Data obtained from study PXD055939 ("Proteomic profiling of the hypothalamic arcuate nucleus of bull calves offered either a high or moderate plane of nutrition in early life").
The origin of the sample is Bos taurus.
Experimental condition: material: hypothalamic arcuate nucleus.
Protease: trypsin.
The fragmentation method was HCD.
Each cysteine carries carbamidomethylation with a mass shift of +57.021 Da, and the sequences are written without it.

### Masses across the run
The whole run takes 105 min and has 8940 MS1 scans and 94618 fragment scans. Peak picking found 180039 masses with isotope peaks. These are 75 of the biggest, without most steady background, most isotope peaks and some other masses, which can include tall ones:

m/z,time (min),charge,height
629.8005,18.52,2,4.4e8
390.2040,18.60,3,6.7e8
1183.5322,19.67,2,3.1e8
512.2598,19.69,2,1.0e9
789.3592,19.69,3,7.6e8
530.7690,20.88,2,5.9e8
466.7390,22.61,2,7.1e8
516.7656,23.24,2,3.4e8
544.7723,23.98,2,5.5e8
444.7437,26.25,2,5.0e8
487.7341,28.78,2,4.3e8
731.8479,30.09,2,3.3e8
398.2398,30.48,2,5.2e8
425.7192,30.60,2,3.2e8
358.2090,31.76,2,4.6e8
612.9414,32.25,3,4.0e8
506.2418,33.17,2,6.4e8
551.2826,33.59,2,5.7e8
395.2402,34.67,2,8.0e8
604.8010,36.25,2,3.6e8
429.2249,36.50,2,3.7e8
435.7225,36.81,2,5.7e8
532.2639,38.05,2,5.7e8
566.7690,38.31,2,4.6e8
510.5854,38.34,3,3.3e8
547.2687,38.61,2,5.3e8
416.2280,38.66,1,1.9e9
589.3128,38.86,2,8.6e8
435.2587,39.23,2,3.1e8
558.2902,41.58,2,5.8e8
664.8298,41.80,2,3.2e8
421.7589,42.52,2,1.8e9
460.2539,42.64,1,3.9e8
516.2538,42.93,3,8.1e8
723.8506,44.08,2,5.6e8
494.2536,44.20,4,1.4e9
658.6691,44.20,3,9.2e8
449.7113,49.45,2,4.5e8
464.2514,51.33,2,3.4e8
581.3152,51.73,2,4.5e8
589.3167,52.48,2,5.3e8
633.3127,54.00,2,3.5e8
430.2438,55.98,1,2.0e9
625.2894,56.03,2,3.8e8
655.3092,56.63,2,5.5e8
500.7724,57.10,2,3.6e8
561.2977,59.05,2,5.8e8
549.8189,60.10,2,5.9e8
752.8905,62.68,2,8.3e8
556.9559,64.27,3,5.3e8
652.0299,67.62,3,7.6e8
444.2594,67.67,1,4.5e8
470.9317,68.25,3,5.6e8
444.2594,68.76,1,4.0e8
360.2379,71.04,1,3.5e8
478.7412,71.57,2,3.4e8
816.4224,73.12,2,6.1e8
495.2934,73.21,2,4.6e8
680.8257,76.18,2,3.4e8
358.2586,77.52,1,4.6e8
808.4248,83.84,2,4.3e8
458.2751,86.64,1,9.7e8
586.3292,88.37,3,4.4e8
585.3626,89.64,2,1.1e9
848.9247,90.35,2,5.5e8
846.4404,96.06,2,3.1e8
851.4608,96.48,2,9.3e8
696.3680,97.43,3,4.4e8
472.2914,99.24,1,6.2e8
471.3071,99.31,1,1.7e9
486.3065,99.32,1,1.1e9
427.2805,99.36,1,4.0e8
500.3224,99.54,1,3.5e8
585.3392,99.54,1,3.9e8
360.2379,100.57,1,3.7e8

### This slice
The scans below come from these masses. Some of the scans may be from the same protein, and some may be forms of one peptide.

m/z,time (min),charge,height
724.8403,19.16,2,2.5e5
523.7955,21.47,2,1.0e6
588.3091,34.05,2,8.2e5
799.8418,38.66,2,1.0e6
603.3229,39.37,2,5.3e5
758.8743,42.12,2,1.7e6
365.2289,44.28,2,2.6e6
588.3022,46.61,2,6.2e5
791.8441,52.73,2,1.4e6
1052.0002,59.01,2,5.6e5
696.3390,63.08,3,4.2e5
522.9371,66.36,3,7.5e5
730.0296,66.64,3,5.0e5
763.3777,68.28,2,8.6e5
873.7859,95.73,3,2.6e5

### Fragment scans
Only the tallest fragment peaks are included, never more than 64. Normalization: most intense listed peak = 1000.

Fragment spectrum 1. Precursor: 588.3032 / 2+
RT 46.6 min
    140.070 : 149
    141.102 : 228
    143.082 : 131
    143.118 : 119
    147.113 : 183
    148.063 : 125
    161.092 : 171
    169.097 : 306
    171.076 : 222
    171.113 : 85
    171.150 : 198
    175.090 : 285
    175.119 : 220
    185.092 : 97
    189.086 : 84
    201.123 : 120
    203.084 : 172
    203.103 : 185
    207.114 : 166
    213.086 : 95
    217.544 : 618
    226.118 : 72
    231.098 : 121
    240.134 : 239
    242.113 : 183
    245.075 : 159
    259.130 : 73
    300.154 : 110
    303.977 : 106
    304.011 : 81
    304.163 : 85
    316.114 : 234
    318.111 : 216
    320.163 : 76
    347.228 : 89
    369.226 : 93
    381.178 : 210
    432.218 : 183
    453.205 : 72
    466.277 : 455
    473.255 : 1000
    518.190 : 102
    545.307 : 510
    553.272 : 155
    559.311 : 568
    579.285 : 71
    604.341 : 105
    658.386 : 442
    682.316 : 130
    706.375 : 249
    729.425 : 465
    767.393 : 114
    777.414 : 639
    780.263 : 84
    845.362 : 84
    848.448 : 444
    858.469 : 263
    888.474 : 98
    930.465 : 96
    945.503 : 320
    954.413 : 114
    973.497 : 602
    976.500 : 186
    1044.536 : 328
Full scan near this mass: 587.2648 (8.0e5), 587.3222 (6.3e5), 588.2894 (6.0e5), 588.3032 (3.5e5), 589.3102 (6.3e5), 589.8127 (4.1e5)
Candidate: ETPAAFPDTVK, almost certain, 99%
Marked peaks:
| m/z | ion |
|---|---|
| 473.255 | y9^2+ |
| 777.414 | y7 |
| 559.311 | y5 |
| 848.448 | y8 |
| 945.503 | y9 |
| 706.375 | y6 |
| 240.134 | int PAA |
| 381.178 | b4-18 |
| 203.103 | a2 |
| 147.113 | y1 |
| 231.098 | b2 |
| 300.154 | a3 |
| 213.086 | b2-18 |
| 347.228 | y3 |
Probable second peptide in the scan: MADEAILQER [z=2] - y1 175.119, b2 203.084, y2 304.163, b3 318.111, y3 432.218, b5 518.190, y4 545.307, y5 658.386, y6 729.425, y7 858.469, y8 973.497, y9 1044.536

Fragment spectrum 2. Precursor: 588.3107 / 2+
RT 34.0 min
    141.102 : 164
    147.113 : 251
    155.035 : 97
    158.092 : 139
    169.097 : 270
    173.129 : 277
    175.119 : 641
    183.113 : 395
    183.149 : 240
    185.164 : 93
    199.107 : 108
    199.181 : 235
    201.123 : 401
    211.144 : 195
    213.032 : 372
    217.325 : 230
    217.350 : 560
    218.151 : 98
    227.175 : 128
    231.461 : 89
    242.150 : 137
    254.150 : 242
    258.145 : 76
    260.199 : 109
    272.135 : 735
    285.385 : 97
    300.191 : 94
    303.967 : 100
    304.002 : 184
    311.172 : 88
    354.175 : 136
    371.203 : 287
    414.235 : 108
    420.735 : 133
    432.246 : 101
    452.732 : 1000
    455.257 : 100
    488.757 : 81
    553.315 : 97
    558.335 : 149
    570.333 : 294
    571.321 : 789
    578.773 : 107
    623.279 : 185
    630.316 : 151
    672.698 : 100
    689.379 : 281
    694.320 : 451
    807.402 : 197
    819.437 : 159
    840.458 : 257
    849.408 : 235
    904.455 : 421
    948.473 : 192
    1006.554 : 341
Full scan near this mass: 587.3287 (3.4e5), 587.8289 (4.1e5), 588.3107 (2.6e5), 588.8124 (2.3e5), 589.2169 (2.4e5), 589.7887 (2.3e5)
Candidate: LSAPLASM(+15.99)GNAK, almost certain, 99%
Marked peaks:
| m/z | ion |
|---|---|
| 452.732 | y9^2+ |
| 694.320 | y7 |
| 904.455 | y9 |
| 201.123 | b2 |
| 183.113 | b2-18 |
| 371.203 | y4-18 |
| 173.129 | a2 |
| 840.458 | y9-64 |
| 147.113 | y1 |
| 254.150 | b3-18 |
| 807.402 | y8 |
| 623.279 | y6 |
| 630.316 | y7-64 |
| 420.735 | y9-64^2+ |
| 218.151 | y2 |

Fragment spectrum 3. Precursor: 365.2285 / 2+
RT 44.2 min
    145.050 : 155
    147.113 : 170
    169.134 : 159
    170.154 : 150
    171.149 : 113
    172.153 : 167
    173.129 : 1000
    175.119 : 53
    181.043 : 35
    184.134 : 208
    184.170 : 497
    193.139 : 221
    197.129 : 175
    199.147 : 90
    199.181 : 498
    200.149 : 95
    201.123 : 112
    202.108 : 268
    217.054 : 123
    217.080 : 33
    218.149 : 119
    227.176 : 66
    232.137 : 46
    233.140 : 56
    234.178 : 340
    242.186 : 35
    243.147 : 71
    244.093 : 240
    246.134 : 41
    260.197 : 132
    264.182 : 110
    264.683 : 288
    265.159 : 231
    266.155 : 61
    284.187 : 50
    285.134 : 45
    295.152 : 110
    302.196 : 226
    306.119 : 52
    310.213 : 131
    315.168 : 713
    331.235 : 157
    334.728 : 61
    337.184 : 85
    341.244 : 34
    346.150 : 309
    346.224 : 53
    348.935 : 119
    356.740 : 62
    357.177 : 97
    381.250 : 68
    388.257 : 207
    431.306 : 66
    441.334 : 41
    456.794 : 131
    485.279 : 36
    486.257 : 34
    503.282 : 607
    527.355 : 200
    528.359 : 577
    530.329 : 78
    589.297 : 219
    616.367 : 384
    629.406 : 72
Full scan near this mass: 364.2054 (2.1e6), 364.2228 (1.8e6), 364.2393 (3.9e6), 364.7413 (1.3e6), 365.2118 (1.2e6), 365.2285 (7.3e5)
Candidate: LLDGALK, almost certain, 99%
Marked peaks:
| m/z | ion |
|---|---|
| 503.282 | y5 |
| 199.181 | a2 |
| 616.367 | y6 |
| 244.093 | int DGA |
| 388.257 | y4 |
| 147.113 | y1 |
| 331.235 | y3 |
| 260.197 | y2 |
| 357.177 | int LDGA |
| 227.176 | b2 |
| 242.186 | y2-18 |
| 486.257 | y5-17 |

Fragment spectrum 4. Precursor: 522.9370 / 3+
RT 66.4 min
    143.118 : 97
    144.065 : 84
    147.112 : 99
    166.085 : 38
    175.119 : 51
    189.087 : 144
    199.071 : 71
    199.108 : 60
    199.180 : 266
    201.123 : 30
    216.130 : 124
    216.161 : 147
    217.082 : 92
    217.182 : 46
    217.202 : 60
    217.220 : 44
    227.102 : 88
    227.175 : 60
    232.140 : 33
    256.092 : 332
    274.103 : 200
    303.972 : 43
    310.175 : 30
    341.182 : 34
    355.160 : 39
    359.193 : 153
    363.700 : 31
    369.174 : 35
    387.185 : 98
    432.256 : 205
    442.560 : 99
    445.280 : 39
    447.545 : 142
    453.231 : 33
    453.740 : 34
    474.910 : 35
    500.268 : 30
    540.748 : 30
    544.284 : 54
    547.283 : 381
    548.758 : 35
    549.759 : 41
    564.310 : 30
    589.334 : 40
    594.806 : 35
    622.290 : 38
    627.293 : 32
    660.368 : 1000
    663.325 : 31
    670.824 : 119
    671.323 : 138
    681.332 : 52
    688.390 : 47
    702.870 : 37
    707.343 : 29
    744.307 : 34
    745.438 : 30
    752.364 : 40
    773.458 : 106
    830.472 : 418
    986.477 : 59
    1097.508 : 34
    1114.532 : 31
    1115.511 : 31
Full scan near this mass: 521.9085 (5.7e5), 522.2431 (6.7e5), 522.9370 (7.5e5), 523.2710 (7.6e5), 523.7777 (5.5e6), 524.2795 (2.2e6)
Candidate: LIPEQSFAHSFYK, almost certain, 99%
Marked peaks:
| m/z | ion |
|---|---|
| 199.180 | a2 |
| 447.545 | y11^3+ |
| 671.323 | y11^2+ 13C |
| 670.824 | y11^2+ |
| 147.112 | y1 |
| 227.175 | b2 |
| 986.477 | y8 |
| 544.284 | y4 |
| 681.332 | y5 |
| 752.364 | y6 |
| 622.290 | y10^2+ |
| 548.758 | y9-18^2+ |
| 1097.508 | y9-17 |
| 663.325 | y5-18 |
| 1114.532 | y9 |
| 310.175 | y2 |
| 564.310 | b5-17 |

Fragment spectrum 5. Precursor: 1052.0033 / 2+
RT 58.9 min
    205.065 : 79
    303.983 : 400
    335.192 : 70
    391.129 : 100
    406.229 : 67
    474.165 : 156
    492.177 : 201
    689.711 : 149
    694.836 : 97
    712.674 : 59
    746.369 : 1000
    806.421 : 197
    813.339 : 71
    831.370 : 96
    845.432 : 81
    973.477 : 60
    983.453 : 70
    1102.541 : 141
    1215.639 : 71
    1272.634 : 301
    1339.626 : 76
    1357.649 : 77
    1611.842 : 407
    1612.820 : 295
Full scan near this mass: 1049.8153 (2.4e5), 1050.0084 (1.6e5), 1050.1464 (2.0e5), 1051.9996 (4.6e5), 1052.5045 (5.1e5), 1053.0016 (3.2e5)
Candidate: M(+15.99)GGETPELGLEQVPQDASTK, almost certain, 99%
Marked peaks:
| m/z | ion |
|---|---|
| 746.369 | y7 |
| 1611.842 | y15 |
| 1272.634 | y12 |
| 492.177 | b5 |
| 806.421 | y15^2+ |
| 474.165 | b5-18 |
| 1102.541 | y10 |
| 391.129 | b4 |
| 831.370 | b8 |
| 845.432 | y8 |
| 205.065 | b2 |
| 1357.649 | b13 |
| 1339.626 | b13-18 |
| 1215.639 | y11 |
| 813.339 | b8-18 |
| 983.453 | b10-18 |
| 335.192 | y3 |
| 406.229 | y4 |
| 973.477 | y9 |

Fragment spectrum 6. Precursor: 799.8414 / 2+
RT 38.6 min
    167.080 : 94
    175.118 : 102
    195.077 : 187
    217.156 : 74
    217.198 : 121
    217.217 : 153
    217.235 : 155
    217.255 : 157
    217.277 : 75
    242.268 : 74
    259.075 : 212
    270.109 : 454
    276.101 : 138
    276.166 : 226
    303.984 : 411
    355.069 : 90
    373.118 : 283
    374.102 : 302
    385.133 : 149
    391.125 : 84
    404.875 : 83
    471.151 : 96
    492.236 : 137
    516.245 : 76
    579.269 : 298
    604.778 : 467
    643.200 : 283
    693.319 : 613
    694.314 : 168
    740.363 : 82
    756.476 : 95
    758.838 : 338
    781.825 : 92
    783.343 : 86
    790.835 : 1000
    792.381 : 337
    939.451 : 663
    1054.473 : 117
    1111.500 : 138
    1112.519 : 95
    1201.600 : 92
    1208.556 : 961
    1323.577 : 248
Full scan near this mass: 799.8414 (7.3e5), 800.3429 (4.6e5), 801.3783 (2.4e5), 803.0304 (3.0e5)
Candidate: QM(+15.99)DPGDFVNSSETR, almost certain, 99%
Marked peaks:
| m/z | ion |
|---|---|
| 790.835 | p-18^2+ |
| 1208.556 | y11 |
| 939.451 | y8 |
| 693.319 | y6 |
| 604.778 | y11^2+ |
| 270.109 | int DPG |
| 792.381 | y7 |
| 374.102 | b3-17 |
| 579.269 | y5 |
| 373.118 | b3-18 |
| 643.200 | b6-17 |
| 1323.577 | y12 |
| 276.166 | y2 |
| 259.075 | b2-17 |
| 385.133 | int DPGD |
| 1111.500 | y10 |
| 276.101 | b2 |
| 492.236 | y4 |
| 1054.473 | y9 |
| 175.118 | y1 |
| 471.151 | b4-17 |
| 391.125 | b3 |
| 516.245 | int PGDFV |

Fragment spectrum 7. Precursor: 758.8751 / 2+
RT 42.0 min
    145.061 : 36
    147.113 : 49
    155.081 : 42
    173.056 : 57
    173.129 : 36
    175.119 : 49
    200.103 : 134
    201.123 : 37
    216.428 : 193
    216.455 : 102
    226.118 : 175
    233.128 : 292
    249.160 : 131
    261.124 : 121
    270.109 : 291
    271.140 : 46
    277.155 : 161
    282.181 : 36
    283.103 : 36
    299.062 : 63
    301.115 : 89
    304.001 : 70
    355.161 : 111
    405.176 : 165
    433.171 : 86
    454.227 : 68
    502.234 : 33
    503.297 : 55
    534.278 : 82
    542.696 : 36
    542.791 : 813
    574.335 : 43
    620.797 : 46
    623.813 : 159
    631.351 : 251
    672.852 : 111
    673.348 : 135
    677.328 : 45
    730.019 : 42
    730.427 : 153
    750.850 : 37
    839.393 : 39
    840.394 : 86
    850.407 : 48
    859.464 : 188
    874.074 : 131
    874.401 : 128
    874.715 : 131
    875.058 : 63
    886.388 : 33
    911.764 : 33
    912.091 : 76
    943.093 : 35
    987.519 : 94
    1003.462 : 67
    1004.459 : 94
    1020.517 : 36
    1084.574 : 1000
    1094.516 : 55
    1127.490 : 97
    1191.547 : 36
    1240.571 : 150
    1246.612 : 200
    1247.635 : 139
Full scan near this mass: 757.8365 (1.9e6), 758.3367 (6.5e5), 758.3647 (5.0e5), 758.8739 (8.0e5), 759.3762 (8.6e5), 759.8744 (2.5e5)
Candidate: GDPYPQEVGATVQR, almost certain, 99%
Marked peaks:
| m/z | ion |
|---|---|
| 1084.574 | y10 |
| 542.791 | y10^2+ |
| 233.128 | int PY-28 |
| 270.109 | b3 |
| 631.351 | y6 |
| 859.464 | y8 |
| 226.118 | int PQ |
| 405.176 | a4 |
| 730.427 | y7 |
| 1247.635 | y11 |
| 673.348 | y12^2+ 13C |
| 261.124 | int PY |
| 672.852 | y12^2+ |
| 355.161 | int PQE |
| 987.519 | y9 |
| 433.171 | b4 |
| 534.278 | y10-17^2+ |
| 454.227 | int PQEV |
| 173.056 | b2 |
| 503.297 | y4 |
| 175.119 | y1 |
| 574.335 | y5 |
| 201.123 | int TV |
| 173.129 | int TV-28 |
| 145.061 | a2 |
| 886.388 | b8 |

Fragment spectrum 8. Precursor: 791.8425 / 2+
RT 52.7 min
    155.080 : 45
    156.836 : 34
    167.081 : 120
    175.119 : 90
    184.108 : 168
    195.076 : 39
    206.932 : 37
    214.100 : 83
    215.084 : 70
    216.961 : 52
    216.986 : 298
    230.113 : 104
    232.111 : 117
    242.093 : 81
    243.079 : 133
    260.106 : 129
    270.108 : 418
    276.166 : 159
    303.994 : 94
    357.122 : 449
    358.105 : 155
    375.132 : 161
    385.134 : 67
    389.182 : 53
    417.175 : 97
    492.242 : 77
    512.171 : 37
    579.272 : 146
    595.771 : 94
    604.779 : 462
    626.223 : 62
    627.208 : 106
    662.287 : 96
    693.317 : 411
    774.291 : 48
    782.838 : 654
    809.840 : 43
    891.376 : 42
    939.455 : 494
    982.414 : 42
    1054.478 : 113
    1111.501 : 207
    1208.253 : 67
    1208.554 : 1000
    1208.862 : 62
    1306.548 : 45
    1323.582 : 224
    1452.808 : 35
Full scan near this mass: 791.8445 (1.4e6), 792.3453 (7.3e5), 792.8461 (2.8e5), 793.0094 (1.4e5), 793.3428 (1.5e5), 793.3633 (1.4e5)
Relative to scan 6, this peptide measures about 16.00 Da lighter. The peaks in common include that scan's y5, y6, y8, y9, y10, y11, y11^2+ and y12. Moved by the same mass: that scan's b2 to 260.106, b3 to 375.132.
Candidate: QMDPGDFVNSSETR, almost certain, 99%
Marked peaks:
| m/z | ion |
|---|---|
| 1208.554 | y11 |
| 782.838 | p-18^2+ |
| 939.455 | y8 |
| 604.779 | y11^2+ |
| 357.122 | b3-18 |
| 270.108 | int DPG |
| 693.317 | y6 |
| 1323.582 | y12 |
| 1111.501 | y10 |
| 375.132 | b3 |
| 276.166 | y2 |
| 358.105 | b3-17 |
| 579.272 | y5 |
| 243.079 | b2-17 |
| 260.106 | b2 |
| 232.111 | a2 |
| 1054.478 | y9 |
| 627.208 | b6-17 |
| 417.175 | int PGDF |
| 662.287 | y12^2+ |
| 595.771 | y11-18^2+ |
| 175.119 | y1 |
| 242.093 | b2-18 |
| 492.242 | y4 |
| 385.134 | int DPGD |
| 626.223 | b6-18 |
| 1306.548 | y12-17 |
| 155.080 | int PG |

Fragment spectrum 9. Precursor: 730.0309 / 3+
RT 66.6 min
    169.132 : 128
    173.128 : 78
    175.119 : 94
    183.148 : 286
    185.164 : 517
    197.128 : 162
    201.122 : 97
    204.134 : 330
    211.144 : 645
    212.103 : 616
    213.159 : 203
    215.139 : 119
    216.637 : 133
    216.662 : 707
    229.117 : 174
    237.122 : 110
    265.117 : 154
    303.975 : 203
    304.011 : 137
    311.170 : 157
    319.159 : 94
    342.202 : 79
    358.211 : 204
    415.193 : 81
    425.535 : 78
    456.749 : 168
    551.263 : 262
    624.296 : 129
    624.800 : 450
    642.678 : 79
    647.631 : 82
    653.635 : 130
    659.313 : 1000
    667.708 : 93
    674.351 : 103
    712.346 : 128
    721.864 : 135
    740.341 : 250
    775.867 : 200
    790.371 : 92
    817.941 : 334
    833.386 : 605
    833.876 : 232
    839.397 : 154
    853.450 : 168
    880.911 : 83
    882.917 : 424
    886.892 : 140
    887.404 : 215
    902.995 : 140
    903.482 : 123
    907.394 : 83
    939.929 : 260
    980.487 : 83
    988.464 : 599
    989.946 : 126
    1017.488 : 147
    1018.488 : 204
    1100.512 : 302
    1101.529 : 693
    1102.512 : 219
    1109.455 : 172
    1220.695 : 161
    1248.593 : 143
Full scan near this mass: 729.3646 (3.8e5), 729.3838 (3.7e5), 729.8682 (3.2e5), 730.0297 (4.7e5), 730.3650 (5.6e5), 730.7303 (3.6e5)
Candidate: IVPNVDAGSIISDTERSDDGK, almost certain, 99%
Marked peaks:
| m/z | ion |
|---|---|
| 659.313 | y6-18 |
| 833.386 | y16^2+ |
| 988.464 | y19^2+ |
| 185.164 | a2 |
| 882.917 | y17^2+ |
| 204.134 | y2 |
| 939.929 | y18^2+ |
| 740.341 | y14^2+ |
| 213.159 | b2 |
| 775.867 | y15^2+ |
| 1109.455 | y10 |
| 853.450 | b9 |
| 311.170 | int VPN |
| 319.159 | y3 |
| 907.394 | y8 |

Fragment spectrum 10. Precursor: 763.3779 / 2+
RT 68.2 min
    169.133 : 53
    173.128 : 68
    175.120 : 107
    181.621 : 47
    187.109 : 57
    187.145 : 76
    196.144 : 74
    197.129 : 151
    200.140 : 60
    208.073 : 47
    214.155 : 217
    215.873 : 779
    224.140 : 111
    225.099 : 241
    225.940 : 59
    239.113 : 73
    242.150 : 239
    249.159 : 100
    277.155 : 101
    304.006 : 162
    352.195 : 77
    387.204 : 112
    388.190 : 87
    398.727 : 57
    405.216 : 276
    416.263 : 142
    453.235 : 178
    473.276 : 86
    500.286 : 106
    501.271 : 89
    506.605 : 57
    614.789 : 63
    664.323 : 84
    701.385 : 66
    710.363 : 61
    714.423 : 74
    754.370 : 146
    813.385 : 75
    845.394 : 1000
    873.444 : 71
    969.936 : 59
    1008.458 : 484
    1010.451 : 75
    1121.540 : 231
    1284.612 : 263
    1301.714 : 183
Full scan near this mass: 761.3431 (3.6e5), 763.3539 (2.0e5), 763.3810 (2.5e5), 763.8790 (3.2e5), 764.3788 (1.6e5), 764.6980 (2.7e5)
Candidate: QLYIYPGCDAGIR, almost certain, 99%
Marked peaks:
| m/z | ion |
|---|---|
| 845.394 | y8 |
| 1008.458 | y9 |
| 405.216 | b3 |
| 1284.612 | y11 |
| 242.150 | b2 |
| 1121.540 | y10 |
| 214.155 | a2 |
| 754.370 | p-18^2+ |
| 416.263 | y4 |
| 387.204 | b3-18 |
| 224.140 | b2-18 |
| 175.120 | y1 |
| 500.286 | b4-18 |
| 277.155 | int LY |
| 249.159 | int LY-28 |
| 501.271 | b4-17 |
| 388.190 | b3-17 |

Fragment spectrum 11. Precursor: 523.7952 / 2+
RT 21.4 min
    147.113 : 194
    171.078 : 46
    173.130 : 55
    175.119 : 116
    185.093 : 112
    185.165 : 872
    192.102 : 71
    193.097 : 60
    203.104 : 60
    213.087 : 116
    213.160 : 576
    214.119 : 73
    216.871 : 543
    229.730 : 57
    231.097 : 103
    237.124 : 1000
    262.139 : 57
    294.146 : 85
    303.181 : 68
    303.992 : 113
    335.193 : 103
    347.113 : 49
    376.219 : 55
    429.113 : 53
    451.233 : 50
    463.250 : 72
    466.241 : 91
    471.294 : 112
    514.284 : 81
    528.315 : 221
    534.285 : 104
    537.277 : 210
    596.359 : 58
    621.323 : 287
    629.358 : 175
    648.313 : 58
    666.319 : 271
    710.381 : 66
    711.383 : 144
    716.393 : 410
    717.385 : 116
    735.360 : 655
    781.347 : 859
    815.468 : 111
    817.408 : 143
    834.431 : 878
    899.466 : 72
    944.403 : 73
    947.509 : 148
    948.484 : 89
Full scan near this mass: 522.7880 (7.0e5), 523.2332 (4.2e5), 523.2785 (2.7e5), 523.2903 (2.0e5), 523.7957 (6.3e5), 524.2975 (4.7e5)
Candidate: VLVNSASTQK, almost certain, 99%
Marked peaks:
| m/z | ion |
|---|---|
| 834.431 | y8 |
| 185.165 | a2 |
| 735.360 | y7 |
| 213.160 | b2 |
| 621.323 | y6 |
| 147.113 | y1 |
| 947.509 | y9 |
| 817.408 | y8-17 |
| 534.285 | y5 |
| 463.250 | y4 |
| 376.219 | y3 |
Probable second peptide in the scan: TYDEAYQR [z=2] - y1 175.119, y3 466.241, y4 537.277, y5 666.319, y6 781.347

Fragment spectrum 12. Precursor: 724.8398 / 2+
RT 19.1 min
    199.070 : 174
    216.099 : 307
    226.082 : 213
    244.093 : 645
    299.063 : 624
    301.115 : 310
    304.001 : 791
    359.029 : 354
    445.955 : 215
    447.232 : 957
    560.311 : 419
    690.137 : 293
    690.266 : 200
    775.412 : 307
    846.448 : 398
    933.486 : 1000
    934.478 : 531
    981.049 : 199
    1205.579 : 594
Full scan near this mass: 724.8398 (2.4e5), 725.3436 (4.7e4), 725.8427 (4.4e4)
Candidate: NEGSQSANTIGAGSR, almost certain, 99%
Marked peaks:
| m/z | ion |
|---|---|
| 933.486 | y10 |
| 447.232 | y5 |
| 244.093 | b2 |
| 1205.579 | y13 |
| 560.311 | y6 |
| 846.448 | y9 |
| 301.115 | b3 |
| 216.099 | a2 |
| 775.412 | y8 |
| 226.082 | b2-18 |

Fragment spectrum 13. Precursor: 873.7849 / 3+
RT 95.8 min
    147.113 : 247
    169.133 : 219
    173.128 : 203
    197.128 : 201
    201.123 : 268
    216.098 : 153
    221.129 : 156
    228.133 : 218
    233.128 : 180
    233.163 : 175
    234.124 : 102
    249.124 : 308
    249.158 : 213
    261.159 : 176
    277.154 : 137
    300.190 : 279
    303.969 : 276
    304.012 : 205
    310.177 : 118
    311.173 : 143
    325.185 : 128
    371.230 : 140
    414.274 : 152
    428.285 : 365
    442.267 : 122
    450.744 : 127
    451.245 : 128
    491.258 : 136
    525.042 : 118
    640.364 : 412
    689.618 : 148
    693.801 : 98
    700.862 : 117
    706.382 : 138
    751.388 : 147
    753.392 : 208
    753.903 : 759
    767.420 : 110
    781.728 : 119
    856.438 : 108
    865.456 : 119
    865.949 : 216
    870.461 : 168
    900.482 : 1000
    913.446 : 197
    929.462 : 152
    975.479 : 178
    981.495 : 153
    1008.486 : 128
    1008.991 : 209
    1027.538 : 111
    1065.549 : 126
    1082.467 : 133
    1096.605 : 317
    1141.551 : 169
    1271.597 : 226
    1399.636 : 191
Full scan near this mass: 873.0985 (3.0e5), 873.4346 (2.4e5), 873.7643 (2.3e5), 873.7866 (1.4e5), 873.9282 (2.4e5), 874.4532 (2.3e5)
Candidate: SLVAAPVEIAECGPEPVPYPDPALK, highly likely, 90%
Marked peaks:
| m/z | ion |
|---|---|
| 900.482 | y8 |
| 640.364 | y6 |
| 428.285 | y4 |
| 1096.605 | y10 |
| 300.190 | b3 |
| 201.123 | b2 |
| 147.113 | y1 |
| 173.128 | a2 |
| 414.274 | a5 |
| 371.230 | b4 |
| 451.245 | y8^2+ 13C |
| 450.744 | y8^2+ |
| 442.267 | b5 |
| 767.420 | b8 |

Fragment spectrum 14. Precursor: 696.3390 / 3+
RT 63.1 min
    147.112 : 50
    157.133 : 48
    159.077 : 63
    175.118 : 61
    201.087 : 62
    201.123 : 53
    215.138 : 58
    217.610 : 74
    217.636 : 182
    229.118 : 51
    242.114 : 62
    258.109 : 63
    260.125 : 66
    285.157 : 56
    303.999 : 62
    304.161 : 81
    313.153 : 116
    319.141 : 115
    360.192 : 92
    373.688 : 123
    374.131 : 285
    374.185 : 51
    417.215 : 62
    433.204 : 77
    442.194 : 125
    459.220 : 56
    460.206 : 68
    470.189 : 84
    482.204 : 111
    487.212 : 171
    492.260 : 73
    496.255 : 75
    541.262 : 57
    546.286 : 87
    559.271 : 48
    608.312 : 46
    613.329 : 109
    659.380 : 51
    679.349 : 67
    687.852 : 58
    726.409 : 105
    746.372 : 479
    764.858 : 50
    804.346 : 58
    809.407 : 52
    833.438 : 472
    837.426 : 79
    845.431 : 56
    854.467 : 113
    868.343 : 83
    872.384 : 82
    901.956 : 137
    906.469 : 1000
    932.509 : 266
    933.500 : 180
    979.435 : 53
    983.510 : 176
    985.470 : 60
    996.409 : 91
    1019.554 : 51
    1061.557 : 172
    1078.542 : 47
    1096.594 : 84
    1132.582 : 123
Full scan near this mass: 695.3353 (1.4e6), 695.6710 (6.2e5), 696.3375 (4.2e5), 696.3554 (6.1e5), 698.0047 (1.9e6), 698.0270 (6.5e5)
Candidate: MGGETPELGLEQVPQDASTK, highly likely, 90%
Marked peaks:
| m/z | ion |
|---|---|
| 746.372 | y7 |
| 373.688 | y7^2+ |
| 872.384 | b9 |
| 985.470 | b10 |
| 845.431 | y8 |
| 147.112 | y1 |
| 608.312 | y11^2+ |
Probable second peptide in the scan: TGTAEVSSILEER [z=2] - b2 159.077, y1 175.118, b3 260.125, y2 304.161, y3 433.204, b5 460.206, y4 546.286, b6 559.271, y7 833.438, y8 932.509, y10 1132.582

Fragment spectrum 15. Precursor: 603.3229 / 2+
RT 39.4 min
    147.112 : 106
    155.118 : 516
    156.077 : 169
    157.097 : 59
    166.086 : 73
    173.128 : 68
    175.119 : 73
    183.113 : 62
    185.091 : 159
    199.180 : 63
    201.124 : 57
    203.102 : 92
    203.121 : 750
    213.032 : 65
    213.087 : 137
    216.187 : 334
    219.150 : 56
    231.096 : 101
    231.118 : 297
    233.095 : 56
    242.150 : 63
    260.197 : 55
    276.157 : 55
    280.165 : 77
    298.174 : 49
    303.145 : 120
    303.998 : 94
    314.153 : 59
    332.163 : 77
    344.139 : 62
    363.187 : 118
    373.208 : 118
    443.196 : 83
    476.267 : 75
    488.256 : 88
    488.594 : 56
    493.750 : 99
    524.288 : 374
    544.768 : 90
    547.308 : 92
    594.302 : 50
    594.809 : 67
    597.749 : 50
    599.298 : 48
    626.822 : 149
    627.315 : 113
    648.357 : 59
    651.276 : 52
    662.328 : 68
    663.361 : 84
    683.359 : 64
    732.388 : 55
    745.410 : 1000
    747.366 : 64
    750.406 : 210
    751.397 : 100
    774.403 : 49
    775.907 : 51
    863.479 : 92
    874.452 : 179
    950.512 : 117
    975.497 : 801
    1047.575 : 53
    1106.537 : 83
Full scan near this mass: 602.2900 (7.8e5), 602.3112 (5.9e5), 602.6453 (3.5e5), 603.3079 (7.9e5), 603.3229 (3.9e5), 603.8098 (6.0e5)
Candidate: SAPSISSISQTK, highly likely, 90%
Marked peaks:
| m/z | ion |
|---|---|
| 524.288 | y10^2+ |
| 750.406 | y7 |
| 950.512 | y9 |
| 147.112 | y1 |
| 863.479 | y8 |
| 663.361 | y6 |
| 594.809 | p-17^2+ |
| 732.388 | y7-18 |
| 1047.575 | y10 |
Probable second peptide in the scan: VMTEPTALSEK [z=2] - y2 276.157, b3 332.163, y3 363.187, y4 476.267, y5 547.308, y6 648.357, y7 745.410, y8 874.452, y9 975.497, y10 1106.537

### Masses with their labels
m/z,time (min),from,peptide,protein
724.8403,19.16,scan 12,NEGSQSANTIGAGSR,CLASP2
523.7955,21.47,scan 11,VLVNSASTQK,CLASP2
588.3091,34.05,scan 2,LSAPLASM(+15.99)GNAK,CLASP2
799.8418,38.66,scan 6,QM(+15.99)DPGDFVNSSETR,CLASP2
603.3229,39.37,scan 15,SAPSISSISQTK,NBEA
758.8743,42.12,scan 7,GDPYPQEVGATVQR,FECH
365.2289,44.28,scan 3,LLDGALK,CLASP2
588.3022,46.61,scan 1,ETPAAFPDTVK,NBEA
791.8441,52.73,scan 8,QMDPGDFVNSSETR,CLASP2
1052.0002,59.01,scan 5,M(+15.99)GGETPELGLEQVPQDASTK,BAX
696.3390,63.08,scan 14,MGGETPELGLEQVPQDASTK,BAX
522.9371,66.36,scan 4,LIPEQSFAHSFYK,NBEA
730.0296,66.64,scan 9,IVPNVDAGSIISDTERSDDGK,NBEA
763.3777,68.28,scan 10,QLYIYPGCDAGIR,NBEA
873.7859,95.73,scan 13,SLVAAPVEIAECGPEPVPYPDPALK,NBEA

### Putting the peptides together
- Scans 1, 4, 9, 10, 13 and 15: 6 peptides of Neurobeachin (NBEA, A0A3Q1MIS5). These scans cover residues 1250-1270, 1629-1652, 1727-1738, 1748-1772 and 2916-2928 of its 2966 residues.
- Scans 2, 3, 6, 8, 11 and 12: 5 peptides of Cytoplasmic linker associated protein 2 (CLASP2, A0AAA9SGX9). These scans cover residues 142-148, 435-446, 470-484, 507-516 and 816-829 of its 1304 residues.